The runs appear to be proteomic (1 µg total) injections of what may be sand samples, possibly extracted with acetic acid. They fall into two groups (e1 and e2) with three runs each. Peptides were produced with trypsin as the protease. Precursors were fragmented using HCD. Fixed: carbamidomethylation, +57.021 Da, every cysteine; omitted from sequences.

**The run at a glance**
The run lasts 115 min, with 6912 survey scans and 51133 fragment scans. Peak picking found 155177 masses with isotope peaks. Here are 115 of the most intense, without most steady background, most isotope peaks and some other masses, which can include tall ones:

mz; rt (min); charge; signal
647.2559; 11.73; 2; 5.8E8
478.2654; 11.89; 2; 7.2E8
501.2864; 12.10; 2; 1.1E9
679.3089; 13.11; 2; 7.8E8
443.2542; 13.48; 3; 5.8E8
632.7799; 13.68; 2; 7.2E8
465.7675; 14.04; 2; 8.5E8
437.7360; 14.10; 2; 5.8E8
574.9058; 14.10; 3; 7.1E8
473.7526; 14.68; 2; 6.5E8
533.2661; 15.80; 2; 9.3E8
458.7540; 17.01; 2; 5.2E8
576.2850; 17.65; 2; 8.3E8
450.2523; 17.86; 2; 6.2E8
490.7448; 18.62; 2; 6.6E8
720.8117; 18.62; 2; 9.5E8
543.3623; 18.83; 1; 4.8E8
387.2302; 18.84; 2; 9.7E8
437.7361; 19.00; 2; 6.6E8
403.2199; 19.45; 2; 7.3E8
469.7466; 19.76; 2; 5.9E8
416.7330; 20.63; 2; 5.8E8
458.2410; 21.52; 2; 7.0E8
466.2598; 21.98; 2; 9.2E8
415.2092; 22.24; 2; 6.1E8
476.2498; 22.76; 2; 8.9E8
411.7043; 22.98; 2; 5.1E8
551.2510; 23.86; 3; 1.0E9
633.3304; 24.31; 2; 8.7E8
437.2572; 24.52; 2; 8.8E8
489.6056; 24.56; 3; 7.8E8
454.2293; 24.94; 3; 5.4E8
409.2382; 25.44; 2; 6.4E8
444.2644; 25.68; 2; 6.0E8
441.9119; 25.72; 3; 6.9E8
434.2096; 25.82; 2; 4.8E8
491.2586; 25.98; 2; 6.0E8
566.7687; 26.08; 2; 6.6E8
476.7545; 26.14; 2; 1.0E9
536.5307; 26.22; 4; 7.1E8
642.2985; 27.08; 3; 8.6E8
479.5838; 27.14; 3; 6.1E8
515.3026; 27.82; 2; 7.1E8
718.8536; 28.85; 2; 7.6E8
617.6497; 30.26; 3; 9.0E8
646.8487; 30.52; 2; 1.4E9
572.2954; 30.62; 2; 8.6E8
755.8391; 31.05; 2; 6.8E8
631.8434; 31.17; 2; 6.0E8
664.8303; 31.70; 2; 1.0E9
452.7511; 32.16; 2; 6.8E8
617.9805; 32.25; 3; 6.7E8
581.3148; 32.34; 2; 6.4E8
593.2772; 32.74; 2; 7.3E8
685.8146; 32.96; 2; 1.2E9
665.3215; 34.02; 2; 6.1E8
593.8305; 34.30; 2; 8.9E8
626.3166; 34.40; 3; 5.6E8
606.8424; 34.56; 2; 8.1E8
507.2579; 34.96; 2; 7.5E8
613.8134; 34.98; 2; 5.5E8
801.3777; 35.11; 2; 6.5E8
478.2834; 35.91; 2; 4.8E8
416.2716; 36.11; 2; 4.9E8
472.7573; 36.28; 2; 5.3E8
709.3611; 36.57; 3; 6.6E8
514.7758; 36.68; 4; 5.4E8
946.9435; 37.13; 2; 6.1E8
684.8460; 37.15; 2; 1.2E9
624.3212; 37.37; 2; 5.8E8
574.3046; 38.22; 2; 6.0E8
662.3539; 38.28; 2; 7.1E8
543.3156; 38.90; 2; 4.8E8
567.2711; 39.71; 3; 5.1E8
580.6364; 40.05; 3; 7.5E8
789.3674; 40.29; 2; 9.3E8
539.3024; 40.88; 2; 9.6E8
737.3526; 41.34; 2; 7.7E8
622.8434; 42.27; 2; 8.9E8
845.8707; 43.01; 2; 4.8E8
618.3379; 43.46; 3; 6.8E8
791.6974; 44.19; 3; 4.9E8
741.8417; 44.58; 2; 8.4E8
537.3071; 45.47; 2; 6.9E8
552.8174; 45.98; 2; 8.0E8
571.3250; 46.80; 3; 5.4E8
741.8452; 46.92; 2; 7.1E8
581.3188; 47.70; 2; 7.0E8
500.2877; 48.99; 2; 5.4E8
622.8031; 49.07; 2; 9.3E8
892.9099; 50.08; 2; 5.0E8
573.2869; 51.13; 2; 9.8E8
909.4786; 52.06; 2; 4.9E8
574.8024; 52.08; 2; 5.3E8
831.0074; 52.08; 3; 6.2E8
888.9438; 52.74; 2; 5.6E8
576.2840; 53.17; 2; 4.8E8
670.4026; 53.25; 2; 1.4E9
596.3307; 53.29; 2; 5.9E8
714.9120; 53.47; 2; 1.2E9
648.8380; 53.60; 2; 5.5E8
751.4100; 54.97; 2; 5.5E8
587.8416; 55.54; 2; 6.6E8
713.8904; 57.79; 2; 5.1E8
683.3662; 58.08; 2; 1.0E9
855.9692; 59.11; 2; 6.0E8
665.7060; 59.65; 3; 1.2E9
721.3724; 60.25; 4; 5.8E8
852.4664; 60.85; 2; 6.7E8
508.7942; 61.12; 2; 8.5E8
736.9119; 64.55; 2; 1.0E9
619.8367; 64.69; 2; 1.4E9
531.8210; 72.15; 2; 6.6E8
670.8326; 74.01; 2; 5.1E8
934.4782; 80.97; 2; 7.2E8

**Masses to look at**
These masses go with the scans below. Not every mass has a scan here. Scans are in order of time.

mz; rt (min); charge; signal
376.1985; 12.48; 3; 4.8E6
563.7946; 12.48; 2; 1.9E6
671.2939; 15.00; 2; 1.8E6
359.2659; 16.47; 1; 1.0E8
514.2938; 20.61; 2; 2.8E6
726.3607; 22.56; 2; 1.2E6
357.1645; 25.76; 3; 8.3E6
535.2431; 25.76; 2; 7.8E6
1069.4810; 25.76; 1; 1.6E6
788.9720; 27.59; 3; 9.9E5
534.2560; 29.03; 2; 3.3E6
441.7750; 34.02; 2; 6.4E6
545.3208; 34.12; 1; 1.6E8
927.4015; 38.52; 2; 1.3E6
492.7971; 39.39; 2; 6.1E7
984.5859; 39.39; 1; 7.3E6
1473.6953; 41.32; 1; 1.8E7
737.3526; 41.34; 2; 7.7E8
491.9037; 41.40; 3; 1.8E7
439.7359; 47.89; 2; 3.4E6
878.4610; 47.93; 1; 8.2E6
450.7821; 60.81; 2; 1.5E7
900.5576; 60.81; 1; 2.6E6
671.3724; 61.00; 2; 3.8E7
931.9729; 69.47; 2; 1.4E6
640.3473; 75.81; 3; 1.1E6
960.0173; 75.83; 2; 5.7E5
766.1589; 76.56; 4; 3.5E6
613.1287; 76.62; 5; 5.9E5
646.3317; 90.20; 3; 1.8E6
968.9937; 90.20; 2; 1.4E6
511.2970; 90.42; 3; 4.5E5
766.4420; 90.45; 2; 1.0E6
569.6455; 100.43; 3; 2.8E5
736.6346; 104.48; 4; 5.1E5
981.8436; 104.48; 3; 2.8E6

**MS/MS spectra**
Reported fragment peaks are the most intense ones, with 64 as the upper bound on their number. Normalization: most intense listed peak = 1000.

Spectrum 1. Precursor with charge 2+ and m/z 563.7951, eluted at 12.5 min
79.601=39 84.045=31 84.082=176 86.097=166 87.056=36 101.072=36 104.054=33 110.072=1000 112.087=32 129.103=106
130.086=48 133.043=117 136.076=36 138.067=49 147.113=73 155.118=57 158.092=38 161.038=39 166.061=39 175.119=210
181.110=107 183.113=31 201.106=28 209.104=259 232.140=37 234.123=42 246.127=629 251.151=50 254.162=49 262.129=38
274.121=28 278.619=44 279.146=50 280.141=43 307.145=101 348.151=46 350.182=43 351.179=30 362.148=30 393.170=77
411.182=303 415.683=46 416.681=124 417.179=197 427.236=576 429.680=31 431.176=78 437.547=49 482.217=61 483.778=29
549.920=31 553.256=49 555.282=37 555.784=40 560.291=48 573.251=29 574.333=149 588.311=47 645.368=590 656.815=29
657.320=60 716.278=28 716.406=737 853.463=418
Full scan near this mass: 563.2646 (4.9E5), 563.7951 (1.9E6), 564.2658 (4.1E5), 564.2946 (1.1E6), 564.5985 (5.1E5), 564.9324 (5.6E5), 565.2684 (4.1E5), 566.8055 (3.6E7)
Possible peptides:
* CIHAAATNLR [high]
Peak labels:
y1 175.12
y5 574.33
y6 645.37
y7 716.41
y8 853.46
y8(2+) 427.24
y9(2+) 483.78
b2 274.12
b3 411.18
b4 482.22
b5 553.26
y1-NH3 158.09
b3-H2O 393.17
a1 133.04
a2 246.13
precursor-NH3(2+) 555.28
int HA-CO 181.11
int HA 209.10
int IH 251.15
int HAA 280.14
int HAAA 351.18
immonium L/I 86.10
immonium N 87.06
immonium H 110.07
immonium R-NH3 112.09
precursor-NH3(2+) isotope 555.78

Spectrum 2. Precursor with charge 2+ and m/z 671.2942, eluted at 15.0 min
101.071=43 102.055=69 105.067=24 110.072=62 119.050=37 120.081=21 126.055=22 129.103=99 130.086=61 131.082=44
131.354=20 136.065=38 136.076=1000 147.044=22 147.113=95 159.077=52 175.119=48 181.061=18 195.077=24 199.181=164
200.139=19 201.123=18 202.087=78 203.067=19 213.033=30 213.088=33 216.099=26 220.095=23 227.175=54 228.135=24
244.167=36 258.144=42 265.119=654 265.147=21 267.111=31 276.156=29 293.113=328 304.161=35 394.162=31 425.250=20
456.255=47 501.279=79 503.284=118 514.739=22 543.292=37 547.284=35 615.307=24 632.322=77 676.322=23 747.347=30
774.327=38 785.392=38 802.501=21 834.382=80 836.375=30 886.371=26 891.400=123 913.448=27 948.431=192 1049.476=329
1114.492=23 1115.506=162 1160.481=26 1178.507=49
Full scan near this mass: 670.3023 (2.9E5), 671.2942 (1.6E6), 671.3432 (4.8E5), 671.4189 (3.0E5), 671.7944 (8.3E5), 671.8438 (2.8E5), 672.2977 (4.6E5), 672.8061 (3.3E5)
Possible peptides:
* YETGGSDENLEK [high]
Peak labels:
y1 147.11
y2 276.16
y4 503.28
y5 632.32
y6 747.35
y7 834.38
y8 891.40
y9 948.43
y10 1049.48
y11 1178.51
b2 293.11
b3 394.16
y1-H2O 129.10
y1-NH3 130.09
y2-H2O 258.14
y5-NH3 615.31
a2 265.12
int TG-CO 131.08
int TG 159.08
int NL-CO 200.14
int SD 203.07
int TGG 216.10
int NL 228.14
immonium E 102.06
immonium Y 136.08

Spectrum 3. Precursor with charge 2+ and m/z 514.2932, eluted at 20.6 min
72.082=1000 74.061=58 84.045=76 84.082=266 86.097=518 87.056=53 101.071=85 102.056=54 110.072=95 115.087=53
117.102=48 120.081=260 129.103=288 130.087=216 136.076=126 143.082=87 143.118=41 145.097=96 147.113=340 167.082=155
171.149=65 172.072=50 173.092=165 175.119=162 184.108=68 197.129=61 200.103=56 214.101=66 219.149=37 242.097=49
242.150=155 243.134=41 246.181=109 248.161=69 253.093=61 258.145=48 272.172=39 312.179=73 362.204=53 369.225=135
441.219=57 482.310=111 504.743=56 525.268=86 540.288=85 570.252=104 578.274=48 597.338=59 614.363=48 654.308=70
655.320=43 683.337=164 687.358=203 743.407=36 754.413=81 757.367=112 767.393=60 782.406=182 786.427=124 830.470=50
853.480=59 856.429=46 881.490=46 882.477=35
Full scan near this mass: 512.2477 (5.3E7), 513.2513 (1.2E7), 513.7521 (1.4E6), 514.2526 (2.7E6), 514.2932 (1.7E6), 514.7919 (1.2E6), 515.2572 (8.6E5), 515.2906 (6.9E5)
Possible peptides:
* AAVVFVEHR [fairly high]
Peak labels:
y1 175.12
y2 312.18
y3 441.22
y4 540.29
y5 687.36
y6 786.43
b2 143.08
b3 242.15
a2 115.09
immonium V 72.08
immonium E-H2O 84.05
immonium E 102.06
immonium H 110.07
immonium F 120.08
Probably co-isolated: QMLEYNTK, charge 2, m/z 513.75; its peaks: y1 147.11, y2 248.16, y3 362.20, y4 525.27, y5 654.31, y6 767.39

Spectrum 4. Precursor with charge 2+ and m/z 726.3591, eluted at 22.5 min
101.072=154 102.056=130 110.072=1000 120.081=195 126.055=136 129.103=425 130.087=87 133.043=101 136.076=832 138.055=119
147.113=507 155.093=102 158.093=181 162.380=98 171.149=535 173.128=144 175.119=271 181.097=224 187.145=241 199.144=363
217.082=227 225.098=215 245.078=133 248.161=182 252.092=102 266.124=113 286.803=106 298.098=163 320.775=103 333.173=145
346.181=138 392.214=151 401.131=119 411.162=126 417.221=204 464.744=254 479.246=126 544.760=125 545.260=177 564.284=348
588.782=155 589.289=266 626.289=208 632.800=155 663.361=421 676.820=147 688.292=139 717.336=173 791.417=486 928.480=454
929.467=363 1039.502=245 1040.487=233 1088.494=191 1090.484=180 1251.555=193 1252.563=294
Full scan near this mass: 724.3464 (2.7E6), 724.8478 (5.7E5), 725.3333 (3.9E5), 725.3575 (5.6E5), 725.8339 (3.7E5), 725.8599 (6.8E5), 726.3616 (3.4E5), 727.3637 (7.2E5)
Possible peptides:
* VVYCHQVFANGR selected as M+2 [high]
Peak labels:
y1 175.12
y3 346.18
y4 417.22
y5 564.28
y6 663.36
y7 791.42
y8 928.48
y8(2+) 464.74
y9 1088.49
y9(2+) 544.76
y10 1251.56
y10(2+) 626.29
b2 199.14
y1-NH3 158.09
a2 171.15
int HQ 266.12
int CH 298.10
immonium Q 101.07
immonium H 110.07
immonium F 120.08
immonium C(cam) 133.04
immonium Y 136.08
y9(2+) isotope 545.26
y10 isotope 1252.56

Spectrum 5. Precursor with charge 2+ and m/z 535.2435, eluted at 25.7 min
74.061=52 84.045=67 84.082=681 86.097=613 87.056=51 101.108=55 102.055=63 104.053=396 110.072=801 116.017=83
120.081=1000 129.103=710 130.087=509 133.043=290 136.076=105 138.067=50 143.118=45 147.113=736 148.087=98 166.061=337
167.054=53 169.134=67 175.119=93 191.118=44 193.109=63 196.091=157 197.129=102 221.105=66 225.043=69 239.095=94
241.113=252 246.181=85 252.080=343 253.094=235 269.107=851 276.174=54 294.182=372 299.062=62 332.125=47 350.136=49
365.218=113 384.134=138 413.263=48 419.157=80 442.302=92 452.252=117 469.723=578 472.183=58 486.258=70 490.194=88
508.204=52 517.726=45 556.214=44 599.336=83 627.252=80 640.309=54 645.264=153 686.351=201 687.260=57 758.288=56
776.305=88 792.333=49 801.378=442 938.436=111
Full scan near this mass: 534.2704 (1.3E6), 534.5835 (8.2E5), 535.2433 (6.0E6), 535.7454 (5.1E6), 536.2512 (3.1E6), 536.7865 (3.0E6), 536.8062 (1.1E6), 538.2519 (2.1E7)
Possible peptides:
* MHDSFSAFK [high]
Peak labels:
y1 147.11
y2 294.18
y3 365.22
y4 452.25
y6 686.35
y7 801.38
y8 938.44
y8(2+) 469.72
b2 269.11
b3 384.13
b7 776.31
y1-H2O 129.10
y1-NH3 130.09
b6-H2O 687.26
b7-H2O 758.29
a2 241.11
int HD 253.09
int DSF-H2O 332.13
int DSF 350.14
immonium K-NH3 84.08
immonium K 101.11
immonium M 104.05
immonium H 110.07
immonium F 120.08

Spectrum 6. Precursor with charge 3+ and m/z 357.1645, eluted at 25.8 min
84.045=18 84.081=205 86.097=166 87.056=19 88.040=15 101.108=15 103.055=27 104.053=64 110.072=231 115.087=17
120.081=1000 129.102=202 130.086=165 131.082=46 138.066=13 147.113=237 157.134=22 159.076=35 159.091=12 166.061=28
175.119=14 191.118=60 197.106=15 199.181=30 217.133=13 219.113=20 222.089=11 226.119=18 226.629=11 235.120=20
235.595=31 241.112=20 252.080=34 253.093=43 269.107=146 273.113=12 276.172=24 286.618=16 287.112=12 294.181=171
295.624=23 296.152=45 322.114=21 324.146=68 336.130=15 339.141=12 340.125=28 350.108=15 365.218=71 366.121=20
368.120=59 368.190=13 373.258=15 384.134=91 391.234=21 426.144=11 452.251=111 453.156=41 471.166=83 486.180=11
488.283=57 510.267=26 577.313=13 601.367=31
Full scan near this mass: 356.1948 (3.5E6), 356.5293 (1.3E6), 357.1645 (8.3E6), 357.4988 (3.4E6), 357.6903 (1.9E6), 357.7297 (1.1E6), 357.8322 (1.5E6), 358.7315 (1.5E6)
Same neutral mass as scan 5, in a different charge state and at about the same time. Shared peaks include scan 5's b2, b3, y1, y2, y3 and y4.
Possible peptides:
* MHDSFSAFK [high]
Peak labels:
y1 147.11
y2 294.18
y3 365.22
y4 452.25
y4(2+) 226.63
b2 269.11
b3 384.13
b4 471.17
y1-H2O 129.10
y1-NH3 130.09
y2-H2O 276.17
b3-H2O 366.12
b4-H2O 453.16
a2 241.11
int SA-CO 131.08
int SA 159.08
int AF-CO 191.12
int AF 219.11
int HD 253.09
int HDS-H2O 322.11
int HDS 340.13
immonium K-NH3 84.08
immonium D 88.04
immonium K 101.11
immonium M 104.05
immonium H 110.07
immonium F 120.08

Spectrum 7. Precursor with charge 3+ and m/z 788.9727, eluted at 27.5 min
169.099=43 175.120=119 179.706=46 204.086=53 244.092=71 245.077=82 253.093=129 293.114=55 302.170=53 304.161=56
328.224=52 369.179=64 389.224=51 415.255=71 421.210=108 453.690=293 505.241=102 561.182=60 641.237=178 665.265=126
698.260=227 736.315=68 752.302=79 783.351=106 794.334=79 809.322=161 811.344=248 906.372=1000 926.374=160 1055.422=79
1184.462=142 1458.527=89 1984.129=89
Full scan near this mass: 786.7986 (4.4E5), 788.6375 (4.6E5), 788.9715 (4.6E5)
Possible peptides:
* HDCLDGIDEENCPGSCSNER selected as M+1 [high]
Peak labels:
y1 175.12
y2 304.16
y4 505.24
y5 665.27
y6 752.30
y7 809.32
y8 906.37
y8(2+) 453.69
b2 253.09
b5 641.24
b6 698.26
b7 811.34
b8 926.37
b9 1055.42
b10 1184.46
b12 1458.53
a7 783.35
int EN 244.09
int DE 245.08

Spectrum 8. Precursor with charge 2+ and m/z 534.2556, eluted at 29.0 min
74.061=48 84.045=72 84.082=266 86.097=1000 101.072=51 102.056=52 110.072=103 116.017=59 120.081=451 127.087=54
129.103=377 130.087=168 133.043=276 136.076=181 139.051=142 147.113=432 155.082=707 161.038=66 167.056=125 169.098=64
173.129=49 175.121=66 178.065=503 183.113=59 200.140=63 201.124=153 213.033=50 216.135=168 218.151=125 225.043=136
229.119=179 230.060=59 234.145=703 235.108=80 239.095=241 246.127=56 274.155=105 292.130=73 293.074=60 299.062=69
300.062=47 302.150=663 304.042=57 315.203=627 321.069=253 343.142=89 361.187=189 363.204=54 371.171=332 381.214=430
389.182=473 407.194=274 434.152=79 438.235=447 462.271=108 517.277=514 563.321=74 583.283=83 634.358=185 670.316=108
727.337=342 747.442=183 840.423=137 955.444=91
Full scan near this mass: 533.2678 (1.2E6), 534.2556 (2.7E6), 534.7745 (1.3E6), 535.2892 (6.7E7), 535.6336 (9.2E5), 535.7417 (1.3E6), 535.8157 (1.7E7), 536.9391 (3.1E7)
Possible peptides:
* CCLATFPAK [high]
Peak labels:
y1 147.11
y2 218.15
y3 315.20
y4 462.27
y5 563.32
y6 634.36
y7 747.44
b2 321.07
b3 434.15
y1-H2O 129.10
y1-NH3 130.09
y2-H2O 200.14
y2-NH3 201.12
a1 133.04
a2 293.07
immonium T 74.06
immonium K-NH3 84.08
immonium L/I 86.10
immonium F 120.08

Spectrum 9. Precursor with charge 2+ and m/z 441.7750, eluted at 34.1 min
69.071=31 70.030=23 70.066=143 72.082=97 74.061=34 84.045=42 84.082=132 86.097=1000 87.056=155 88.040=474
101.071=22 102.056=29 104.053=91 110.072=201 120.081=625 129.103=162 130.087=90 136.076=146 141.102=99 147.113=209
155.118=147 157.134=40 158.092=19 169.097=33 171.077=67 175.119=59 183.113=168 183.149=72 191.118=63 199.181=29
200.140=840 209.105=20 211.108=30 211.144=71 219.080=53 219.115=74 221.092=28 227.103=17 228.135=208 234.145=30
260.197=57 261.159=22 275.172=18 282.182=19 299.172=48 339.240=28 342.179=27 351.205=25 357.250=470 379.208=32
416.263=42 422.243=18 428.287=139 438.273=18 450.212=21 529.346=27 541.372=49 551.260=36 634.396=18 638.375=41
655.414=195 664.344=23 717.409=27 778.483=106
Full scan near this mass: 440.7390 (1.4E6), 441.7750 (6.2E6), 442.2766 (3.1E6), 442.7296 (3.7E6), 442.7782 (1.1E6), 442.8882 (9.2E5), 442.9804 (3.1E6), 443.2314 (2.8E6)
Possible peptides:
* NINLAPLK [high]
Peak labels:
y1 147.11
y2 260.20
y3 357.25
y4 428.29
y5 541.37
y6 655.41
b2 228.14
b3 342.18
y1-H2O 129.10
y1-NH3 130.09
y3-H2O 339.24
b2-NH3 211.11
a1 87.06
a2 200.14
int AP-CO 141.10
int AP 169.10
int PL-CO 183.15
int PL 211.14
int LAP 282.18
int NLA 299.17
immonium P 70.07
immonium K-NH3 84.08
immonium L/I 86.10

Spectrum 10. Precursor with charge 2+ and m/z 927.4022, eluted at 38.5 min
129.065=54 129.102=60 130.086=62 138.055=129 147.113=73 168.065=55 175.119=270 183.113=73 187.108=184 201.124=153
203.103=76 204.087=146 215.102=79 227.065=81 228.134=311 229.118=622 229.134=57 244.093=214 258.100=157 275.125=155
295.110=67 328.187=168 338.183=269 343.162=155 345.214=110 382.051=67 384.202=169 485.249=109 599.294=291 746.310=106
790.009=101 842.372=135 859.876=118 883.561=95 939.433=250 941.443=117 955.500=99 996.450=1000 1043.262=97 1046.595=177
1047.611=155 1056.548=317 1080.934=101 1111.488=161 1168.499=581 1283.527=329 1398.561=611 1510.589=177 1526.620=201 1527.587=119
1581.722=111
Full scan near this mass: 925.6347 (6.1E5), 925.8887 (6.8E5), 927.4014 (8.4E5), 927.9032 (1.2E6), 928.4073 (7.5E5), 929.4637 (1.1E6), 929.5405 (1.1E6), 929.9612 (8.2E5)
Possible peptides:
* IDVQDDGDGPNENFYR [high]
Peak labels:
y1 175.12
y2 338.18
y3 485.25
y4 599.29
y6 842.37
y7 939.43
y8 996.45
y9 1111.49
y10 1168.50
y11 1283.53
y12 1398.56
y13 1526.62
b2 229.12
b3 328.19
a2 201.12
int DV-CO 187.11
int DV 215.10
int VQ 228.13
int QD 244.09
int DVQ 343.16

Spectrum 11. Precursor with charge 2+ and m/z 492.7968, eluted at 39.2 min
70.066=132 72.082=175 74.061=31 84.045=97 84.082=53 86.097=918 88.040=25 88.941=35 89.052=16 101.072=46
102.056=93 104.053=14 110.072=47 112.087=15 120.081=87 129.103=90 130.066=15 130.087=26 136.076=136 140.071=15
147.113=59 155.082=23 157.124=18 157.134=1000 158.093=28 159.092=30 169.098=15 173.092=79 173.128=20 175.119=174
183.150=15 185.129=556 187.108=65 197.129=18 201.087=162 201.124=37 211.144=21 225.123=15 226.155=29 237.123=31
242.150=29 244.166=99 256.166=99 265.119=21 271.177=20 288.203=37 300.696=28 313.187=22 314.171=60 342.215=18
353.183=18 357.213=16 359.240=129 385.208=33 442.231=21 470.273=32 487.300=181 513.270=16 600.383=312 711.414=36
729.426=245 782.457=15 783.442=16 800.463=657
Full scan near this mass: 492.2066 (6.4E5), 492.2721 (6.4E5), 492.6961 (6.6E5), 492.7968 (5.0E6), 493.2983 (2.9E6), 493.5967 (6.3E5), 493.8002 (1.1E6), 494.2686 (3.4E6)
Possible peptides:
* ALAELQALR [high]
Peak labels:
y1 175.12
y2 288.20
y3 359.24
y4 487.30
y5 600.38
y5(2+) 300.70
y6 729.43
y7 800.46
b2 185.13
b3 256.17
b4 385.21
y1-NH3 158.09
y2-NH3 271.18
y3-NH3 342.22
y4-NH3 470.27
y6-H2O 711.41
y7-H2O 782.46
y7-NH3 783.44
a2 157.13
a4 357.21
int AE-CO 173.09
int AE 201.09
int LQ 242.15
int LQA 313.19
int LAE 314.17
int AELQ 442.23
immonium E-H2O 84.05
immonium L/I 86.10
immonium Q 101.07
immonium E 102.06
immonium R-NH3 112.09

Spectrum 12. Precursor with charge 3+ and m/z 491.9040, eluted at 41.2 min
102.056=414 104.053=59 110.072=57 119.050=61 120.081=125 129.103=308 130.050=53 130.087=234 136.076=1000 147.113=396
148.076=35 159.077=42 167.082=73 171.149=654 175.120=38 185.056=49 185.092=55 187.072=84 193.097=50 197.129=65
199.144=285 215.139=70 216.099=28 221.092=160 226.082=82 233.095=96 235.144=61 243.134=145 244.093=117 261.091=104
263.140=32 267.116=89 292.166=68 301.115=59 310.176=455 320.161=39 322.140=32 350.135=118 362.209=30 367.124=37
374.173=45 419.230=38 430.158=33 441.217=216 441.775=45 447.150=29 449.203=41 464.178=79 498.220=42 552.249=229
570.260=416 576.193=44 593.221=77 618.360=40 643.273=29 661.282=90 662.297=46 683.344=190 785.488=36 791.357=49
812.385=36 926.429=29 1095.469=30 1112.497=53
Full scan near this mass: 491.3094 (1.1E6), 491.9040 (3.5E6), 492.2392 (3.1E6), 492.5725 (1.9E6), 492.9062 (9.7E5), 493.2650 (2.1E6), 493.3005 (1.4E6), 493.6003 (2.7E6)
Possible peptides:
* VVYGENEIEMYK [high]
Peak labels:
y1 147.11
y2 310.18
y3 441.22
y4 570.26
y5 683.34
y6 812.39
y7 926.43
y9 1112.50
b2 199.14
b3 362.21
b4 419.23
b7 791.36
y1-H2O 129.10
y1-NH3 130.09
y2-H2O 292.17
y4-H2O 552.25
y9-NH3 1095.47
a2 171.15
int GE-CO 159.08
int GE 187.07
int YG-CO 193.10
int EI-CO 215.14
int EN-CO 216.10
int YG 221.09
int EN-H2O 226.08
int EM-CO 233.10
int VY-CO 235.14
int EI 243.13
int EN 244.09
int EM 261.09
int VY 263.14
int GEN 301.12
int VYG 320.16
int YGE 350.14
int IEM 374.17
int GENE 430.16
int VYGE 449.20
int YGEN 464.18
immonium E 102.06
immonium M 104.05
immonium Y 136.08

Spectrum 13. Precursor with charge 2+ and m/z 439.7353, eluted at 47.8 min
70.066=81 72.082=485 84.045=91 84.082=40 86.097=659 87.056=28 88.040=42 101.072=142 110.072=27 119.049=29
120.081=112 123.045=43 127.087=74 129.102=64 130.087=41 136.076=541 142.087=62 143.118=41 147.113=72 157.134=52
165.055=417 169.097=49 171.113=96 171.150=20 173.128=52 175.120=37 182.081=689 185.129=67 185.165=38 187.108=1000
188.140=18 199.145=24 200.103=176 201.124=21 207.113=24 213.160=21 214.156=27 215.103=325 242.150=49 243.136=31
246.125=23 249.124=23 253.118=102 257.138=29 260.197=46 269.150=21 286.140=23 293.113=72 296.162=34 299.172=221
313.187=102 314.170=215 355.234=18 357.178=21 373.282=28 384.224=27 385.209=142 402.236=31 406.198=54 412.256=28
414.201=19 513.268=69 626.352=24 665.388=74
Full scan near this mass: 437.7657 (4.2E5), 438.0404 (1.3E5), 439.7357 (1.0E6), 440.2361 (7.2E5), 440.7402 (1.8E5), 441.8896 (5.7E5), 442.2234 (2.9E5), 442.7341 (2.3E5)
Possible peptides:
* DVVAQLAY [high]
Peak labels:
y1 182.08
y2 253.12
b2 215.10
b3 314.17
b4 385.21
b5 513.27
b6 626.35
b3-H2O 296.16
a1 88.04
a2 187.11
int VA-CO 143.12
int LA-CO 157.13
int VA 171.11
int VV-CO 171.15
int LA 185.13
int VV 199.15
int AQ 200.10
int QL-CO 214.16
int QL 242.15
int VAQ 299.17
int AQL 313.19
int AQLA 384.22
int VAQL 412.26
immonium V 72.08
immonium Q-NH3 84.05
immonium L/I 86.10
immonium Q 101.07
immonium Y 136.08

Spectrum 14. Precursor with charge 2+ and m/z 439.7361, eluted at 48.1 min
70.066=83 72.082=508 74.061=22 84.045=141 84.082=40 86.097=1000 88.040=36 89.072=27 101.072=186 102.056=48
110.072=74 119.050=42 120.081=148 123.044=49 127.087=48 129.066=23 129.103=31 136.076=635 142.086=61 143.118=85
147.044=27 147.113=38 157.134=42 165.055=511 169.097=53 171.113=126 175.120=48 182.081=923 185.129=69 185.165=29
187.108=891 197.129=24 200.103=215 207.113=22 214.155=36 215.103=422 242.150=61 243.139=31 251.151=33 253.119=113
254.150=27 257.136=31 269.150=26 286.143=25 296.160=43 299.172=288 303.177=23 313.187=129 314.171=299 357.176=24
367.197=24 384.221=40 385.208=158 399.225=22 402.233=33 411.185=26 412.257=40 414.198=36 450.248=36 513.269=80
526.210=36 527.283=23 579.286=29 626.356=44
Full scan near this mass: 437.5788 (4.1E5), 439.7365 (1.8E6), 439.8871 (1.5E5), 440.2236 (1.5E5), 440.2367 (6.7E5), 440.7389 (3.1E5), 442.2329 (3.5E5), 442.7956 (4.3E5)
Same precursor as scan 13 and at about the same time. Shared peaks include scan 13's b2, b3, b4, b5, b6, y1 and y2.
Possible peptides:
* DVVAQLAY [high]
Peak labels:
y1 182.08
y2 253.12
b2 215.10
b3 314.17
b4 385.21
b5 513.27
b6 626.36
b3-H2O 296.16
b4-H2O 367.20
a1 88.04
a2 187.11
int VA-CO 143.12
int LA-CO 157.13
int VA 171.11
int LA 185.13
int AQ 200.10
int QL-CO 214.16
int QL 242.15
int VAQ 299.17
int AQL 313.19
int VAQL 412.26
immonium V 72.08
immonium Q-NH3 84.05
immonium L/I 86.10
immonium Q 101.07
immonium Y 136.08

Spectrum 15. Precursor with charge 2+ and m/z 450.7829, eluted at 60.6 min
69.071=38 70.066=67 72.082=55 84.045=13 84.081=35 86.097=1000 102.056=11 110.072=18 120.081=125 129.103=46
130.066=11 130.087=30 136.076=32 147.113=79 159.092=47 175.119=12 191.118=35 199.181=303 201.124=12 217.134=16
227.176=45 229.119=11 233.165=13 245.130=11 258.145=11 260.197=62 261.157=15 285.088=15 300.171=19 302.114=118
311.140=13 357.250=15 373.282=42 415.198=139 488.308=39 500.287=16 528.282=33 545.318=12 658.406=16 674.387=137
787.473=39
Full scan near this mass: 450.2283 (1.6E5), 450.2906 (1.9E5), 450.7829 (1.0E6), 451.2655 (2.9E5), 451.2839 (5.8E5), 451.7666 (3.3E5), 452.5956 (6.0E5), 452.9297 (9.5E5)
Possible peptides:
* IIWDLIK [high]
Peak labels:
y1 147.11
y2 260.20
y3 373.28
y4 488.31
y5 674.39
y6 787.47
b2 227.18
b4 528.28
y1-H2O 129.10
y1-NH3 130.09
a2 199.18
a4 500.29
int DL-CO 201.12
int DL 229.12
int IW 300.17
int WD 302.11
int IWD 415.20
immonium K-NH3 84.08
immonium L/I 86.10
immonium W 159.09

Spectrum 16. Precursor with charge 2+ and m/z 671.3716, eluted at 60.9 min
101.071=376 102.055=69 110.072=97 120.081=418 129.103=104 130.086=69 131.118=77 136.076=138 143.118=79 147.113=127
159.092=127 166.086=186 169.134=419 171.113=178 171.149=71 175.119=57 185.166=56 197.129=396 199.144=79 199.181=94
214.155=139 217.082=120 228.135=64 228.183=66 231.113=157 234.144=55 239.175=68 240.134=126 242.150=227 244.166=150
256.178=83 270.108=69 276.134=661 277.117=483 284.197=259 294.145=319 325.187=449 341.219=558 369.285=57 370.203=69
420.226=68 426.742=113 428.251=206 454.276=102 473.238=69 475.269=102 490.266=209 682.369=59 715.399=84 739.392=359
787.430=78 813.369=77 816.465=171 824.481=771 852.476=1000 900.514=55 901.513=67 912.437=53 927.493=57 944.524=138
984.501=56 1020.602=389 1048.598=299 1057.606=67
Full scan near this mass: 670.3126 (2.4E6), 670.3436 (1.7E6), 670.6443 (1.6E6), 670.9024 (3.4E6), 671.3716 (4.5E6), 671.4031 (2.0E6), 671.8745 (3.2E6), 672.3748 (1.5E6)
Possible peptides:
* RVPTPMGLPVQF [high]
Peak labels:
y1 166.09
y2 294.15
y4 490.27
b2 256.18
b4 454.28
b6 682.37
b7 739.39
b7(2+) 370.20
b8 852.48
b8(2+) 426.74
b9(2+) 475.27
b10 1048.60
y2-H2O 276.13
y2-NH3 277.12
y4-NH3 473.24
a2 228.18
a8 824.48
a10 1020.60
int PVQ 325.19
immonium Q 101.07
immonium F 120.08

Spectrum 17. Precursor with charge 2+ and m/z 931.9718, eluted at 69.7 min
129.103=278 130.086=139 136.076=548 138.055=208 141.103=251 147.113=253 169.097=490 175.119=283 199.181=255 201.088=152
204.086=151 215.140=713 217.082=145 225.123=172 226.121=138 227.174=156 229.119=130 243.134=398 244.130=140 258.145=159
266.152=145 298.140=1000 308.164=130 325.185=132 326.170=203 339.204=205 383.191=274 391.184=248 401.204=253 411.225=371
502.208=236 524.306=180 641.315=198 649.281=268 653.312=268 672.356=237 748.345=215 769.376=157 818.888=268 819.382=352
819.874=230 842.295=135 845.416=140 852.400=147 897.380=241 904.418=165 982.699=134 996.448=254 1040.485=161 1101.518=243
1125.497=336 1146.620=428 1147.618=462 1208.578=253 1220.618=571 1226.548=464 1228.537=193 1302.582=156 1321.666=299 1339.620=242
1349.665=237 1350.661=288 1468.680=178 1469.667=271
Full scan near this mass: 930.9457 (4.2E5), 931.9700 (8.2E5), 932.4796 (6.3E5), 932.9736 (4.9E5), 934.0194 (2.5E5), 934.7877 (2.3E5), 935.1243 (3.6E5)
Possible peptides:
* LLPAELTEVEDYVDEK [high]
Peak labels:
y1 147.11
y3 391.18
y5 653.31
y7 897.38
y8 996.45
y9 1125.50
y10 1226.55
y11 1339.62
y12 1468.68
y14(2+) 818.89
b2 227.17
b5 524.31
y1-H2O 129.10
y1-NH3 130.09
y2-H2O 258.15
a2 199.18
int PAE 298.14
int LPAE 411.23
int PAELTE 641.32
immonium Y 136.08

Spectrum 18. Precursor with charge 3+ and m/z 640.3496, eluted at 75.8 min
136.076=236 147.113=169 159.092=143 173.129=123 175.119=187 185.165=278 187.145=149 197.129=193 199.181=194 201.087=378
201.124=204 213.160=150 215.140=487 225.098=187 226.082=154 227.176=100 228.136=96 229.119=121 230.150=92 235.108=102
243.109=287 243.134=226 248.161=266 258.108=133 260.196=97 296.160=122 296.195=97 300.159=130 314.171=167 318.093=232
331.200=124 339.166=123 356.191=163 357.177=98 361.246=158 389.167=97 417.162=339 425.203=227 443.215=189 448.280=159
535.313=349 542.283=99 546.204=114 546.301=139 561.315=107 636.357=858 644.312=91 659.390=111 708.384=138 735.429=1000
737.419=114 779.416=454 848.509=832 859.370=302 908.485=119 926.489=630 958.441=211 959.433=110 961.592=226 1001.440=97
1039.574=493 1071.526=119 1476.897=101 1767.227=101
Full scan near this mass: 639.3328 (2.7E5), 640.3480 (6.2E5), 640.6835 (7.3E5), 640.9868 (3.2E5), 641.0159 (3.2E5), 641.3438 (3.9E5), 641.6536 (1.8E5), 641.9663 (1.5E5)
Possible peptides:
* ELAEVSDDVIIVTSSLTK [high]
Peak labels:
y1 147.11
y2 248.16
y3 361.25
y4 448.28
y5 535.31
y6 636.36
y7 735.43
y8 848.51
y9 961.59
b2 243.13
b3 314.17
b4 443.22
b5 542.28
b8 859.37
b9 958.44
b10 1071.53
y2-H2O 230.15
b3-H2O 296.16
b4-H2O 425.20
a2 215.14
int VT-CO 173.13
int VI-CO 185.17
int II-CO 199.18
int AE 201.09
int VT 201.12
int VI 213.16
int II 227.18
int EV 229.12
int SDD 318.09
int VSDD 417.16
Probably co-isolated: NQLFAFWLSR, charge 2, m/z 641.34; its peaks: y1 175.12, b2 243.11, b3 356.19, y4 561.32, y5 708.38, y7 926.49, y8 1039.57

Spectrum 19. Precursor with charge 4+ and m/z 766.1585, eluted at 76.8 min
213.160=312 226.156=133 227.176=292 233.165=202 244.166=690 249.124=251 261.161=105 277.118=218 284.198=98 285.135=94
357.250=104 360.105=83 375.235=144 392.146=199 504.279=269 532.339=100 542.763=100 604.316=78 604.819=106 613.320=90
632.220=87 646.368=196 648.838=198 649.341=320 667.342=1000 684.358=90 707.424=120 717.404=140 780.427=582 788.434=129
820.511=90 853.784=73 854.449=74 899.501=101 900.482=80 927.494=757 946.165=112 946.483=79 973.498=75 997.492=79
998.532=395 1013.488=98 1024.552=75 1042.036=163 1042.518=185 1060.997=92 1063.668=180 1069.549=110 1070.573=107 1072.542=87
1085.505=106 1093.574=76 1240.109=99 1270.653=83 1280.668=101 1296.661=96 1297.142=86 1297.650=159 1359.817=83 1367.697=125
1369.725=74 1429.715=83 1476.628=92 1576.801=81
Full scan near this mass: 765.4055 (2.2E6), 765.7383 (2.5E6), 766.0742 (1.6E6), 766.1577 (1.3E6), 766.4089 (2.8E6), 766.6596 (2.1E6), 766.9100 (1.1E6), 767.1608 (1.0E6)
Possible peptides:
* IIFEDDEALAFHDVSPQAPIHFLVIPK [fairly high]
Peak labels:
y2 244.17
y3 357.25
y9 1063.67
y9(2+) 532.34
y12 1359.82
y16(2+) 899.50
y23(3+) 853.78
b2 227.18
y2-H2O 226.16
Probably co-isolated: VLAQGIHFSASNAAFLYETVR, charge 3, m/z 765.40; its peaks: b2 213.16, b3 284.20, y3 375.24, y4 504.28, y5 667.34, y6 780.43, y7 927.49, y8 998.53, b10 1024.55, y11 1270.65

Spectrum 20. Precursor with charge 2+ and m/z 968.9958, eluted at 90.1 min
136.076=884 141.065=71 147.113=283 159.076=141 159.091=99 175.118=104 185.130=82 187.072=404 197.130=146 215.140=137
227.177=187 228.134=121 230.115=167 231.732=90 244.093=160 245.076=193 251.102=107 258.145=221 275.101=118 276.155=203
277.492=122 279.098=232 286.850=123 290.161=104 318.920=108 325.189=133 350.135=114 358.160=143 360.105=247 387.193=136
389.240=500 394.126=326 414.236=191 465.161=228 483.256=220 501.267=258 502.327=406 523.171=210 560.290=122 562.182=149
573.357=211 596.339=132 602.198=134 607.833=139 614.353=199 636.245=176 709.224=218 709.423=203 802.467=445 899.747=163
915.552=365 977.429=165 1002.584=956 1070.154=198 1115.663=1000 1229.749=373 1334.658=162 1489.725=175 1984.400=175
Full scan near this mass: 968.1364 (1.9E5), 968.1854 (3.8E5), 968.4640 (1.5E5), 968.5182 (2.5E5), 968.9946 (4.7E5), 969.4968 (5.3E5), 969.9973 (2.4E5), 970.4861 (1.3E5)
Possible peptides:
* GEYDDEILSLTQAILEK [high]
Peak labels:
y1 147.11
y2 276.16
y3 389.24
y4 502.33
y5 573.36
y7 802.47
y8 915.55
y9 1002.58
y10 1115.66
b2 187.07
b3 350.14
b4 465.16
y2-H2O 258.15
b5-H2O 562.18
a2 159.08
int AI 185.13
int LT-H2O 197.13
int LT 215.14
int IL 227.18
int TQ 230.12
int DE 245.08
int YD-CO 251.10
int YD 279.10
int DEI 358.16
int DDE 360.11
int YDD 394.13
int LTQA 414.24
int EYDD 523.17
immonium Y 136.08

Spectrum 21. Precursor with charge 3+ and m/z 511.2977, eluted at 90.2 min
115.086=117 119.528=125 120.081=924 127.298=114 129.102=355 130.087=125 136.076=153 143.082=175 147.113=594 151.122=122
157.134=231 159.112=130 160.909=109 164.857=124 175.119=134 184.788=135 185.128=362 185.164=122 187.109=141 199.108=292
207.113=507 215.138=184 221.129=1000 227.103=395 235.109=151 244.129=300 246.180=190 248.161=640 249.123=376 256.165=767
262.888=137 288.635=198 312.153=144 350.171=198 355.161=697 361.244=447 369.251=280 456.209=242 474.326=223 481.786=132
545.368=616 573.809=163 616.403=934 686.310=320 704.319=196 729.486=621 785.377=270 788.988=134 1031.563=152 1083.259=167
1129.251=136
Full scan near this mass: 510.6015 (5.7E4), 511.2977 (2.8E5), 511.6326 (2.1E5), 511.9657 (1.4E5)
Possible peptides:
* TFTPEQVLAALLTK [high]
Peak labels:
y1 147.11
y2 248.16
y3 361.24
y4 474.33
y5 545.37
y6 616.40
y7 729.49
b2 249.12
b3 350.17
b6 704.32
y1-H2O 129.10
y1-NH3 130.09
b6-H2O 686.31
b7-H2O 785.38
a2 221.13
int AA-CO 115.09
int AA 143.08
int LA-CO 157.13
int LA 185.13
int TP 199.11
int LT 215.14
int PE 227.10
int LAA 256.17
int PEQ 355.16
int LAAL 369.25
int TPEQ 456.21
immonium F 120.08

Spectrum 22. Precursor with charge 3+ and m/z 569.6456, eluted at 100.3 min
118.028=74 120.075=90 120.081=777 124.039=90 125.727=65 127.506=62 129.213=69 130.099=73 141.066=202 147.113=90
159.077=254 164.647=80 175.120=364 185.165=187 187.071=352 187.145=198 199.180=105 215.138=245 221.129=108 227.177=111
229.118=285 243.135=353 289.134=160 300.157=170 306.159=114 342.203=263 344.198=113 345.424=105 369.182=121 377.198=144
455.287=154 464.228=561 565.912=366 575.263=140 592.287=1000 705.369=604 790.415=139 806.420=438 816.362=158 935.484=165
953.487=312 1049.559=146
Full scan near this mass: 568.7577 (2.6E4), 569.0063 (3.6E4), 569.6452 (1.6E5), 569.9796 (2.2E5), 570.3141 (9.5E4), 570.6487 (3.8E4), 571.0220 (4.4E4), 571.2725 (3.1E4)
Possible peptides:
* GELEVLLFTLQSAMR [high]
Peak labels:
y1 175.12
y2 306.16
y3 377.20
y4 464.23
y5 592.29
y6 705.37
y7 806.42
y8 953.49
b2 187.07
b3 300.16
y2-NH3 289.13
y5-NH3 575.26
y8-H2O 935.48
a2 159.08
int TL-CO 187.15
int LL-CO 199.18
int TL 215.14
int LL 227.18
int EV 229.12
int EL 243.14
int LEV 342.20
int LEVL 455.29
immonium F 120.08

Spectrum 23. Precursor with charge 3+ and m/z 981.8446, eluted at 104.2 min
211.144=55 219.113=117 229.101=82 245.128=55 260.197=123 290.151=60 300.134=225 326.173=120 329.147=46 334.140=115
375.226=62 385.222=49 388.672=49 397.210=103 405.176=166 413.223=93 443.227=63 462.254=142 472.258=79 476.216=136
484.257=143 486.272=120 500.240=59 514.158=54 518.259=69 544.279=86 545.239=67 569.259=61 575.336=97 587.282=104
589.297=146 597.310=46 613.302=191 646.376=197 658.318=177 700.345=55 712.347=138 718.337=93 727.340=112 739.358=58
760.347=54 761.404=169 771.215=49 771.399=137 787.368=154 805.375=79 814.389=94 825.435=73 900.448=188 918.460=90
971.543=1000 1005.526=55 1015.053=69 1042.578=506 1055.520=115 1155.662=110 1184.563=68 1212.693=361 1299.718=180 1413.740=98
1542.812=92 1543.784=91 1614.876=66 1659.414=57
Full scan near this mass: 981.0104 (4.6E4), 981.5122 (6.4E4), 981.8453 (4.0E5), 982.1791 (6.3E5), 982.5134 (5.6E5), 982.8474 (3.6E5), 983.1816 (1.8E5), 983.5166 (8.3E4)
Possible peptides:
* AFADALESIPMALAENSGLAPIDALSDLK [high]
Peak labels:
y2 260.20
y3 375.23
y4 462.25
y5 575.34
y6 646.38
y7 761.40
y9 971.54
y9(2+) 486.27
y10 1042.58
y11 1155.66
y12 1212.69
y13 1299.72
y14 1413.74
y15 1542.81
b2 219.11
b3 290.15
b4 405.18
b5 476.22
b6 589.30
b7 718.34
b8 805.38
b9 918.46
b8-H2O 787.37
b9-H2O 900.45
int IP 211.14
int PM 229.10
int PID 326.17
int FAD 334.14
int APID 397.21
int IPMA 413.22
int PMALA 484.26
int PMALAE 613.30

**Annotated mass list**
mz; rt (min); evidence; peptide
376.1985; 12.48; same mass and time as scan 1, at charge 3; CIHAAATNLR
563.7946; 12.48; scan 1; CIHAAATNLR
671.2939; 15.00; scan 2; YETGGSDENLEK
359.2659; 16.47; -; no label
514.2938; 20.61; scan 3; AAVVFVEHR
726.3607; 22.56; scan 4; VVYCHQVFANGR selected as M+2
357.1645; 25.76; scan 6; MHDSFSAFK
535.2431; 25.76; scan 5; MHDSFSAFK
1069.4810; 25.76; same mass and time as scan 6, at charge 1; MHDSFSAFK
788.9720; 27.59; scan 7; HDCLDGIDEENCPGSCSNER selected as M+1
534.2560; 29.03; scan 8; CCLATFPAK
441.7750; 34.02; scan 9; NINLAPLK
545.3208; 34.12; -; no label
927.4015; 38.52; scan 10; IDVQDDGDGPNENFYR
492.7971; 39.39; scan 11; ALAELQALR
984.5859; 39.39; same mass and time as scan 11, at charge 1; ALAELQALR
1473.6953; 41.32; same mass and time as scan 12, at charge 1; VVYGENEIEMYK
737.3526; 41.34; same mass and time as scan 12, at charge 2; VVYGENEIEMYK
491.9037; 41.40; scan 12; VVYGENEIEMYK
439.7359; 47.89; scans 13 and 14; DVVAQLAY
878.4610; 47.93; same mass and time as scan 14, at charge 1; DVVAQLAY
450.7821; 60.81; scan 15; IIWDLIK
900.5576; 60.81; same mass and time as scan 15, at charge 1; IIWDLIK
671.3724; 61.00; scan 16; RVPTPMGLPVQF
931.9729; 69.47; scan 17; LLPAELTEVEDYVDEK
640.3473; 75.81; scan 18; ELAEVSDDVIIVTSSLTK
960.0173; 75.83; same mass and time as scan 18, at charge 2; ELAEVSDDVIIVTSSLTK
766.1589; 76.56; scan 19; IIFEDDEALAFHDVSPQAPIHFLVIPK
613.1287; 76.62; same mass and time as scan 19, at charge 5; IIFEDDEALAFHDVSPQAPIHFLVIPK
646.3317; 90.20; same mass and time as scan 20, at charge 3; GEYDDEILSLTQAILEK
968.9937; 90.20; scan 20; GEYDDEILSLTQAILEK
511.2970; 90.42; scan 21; TFTPEQVLAALLTK
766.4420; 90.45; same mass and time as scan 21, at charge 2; TFTPEQVLAALLTK
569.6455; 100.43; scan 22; GELEVLLFTLQSAMR
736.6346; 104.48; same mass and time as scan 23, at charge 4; AFADALESIPMALAENSGLAPIDALSDLK
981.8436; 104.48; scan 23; AFADALESIPMALAENSGLAPIDALSDLK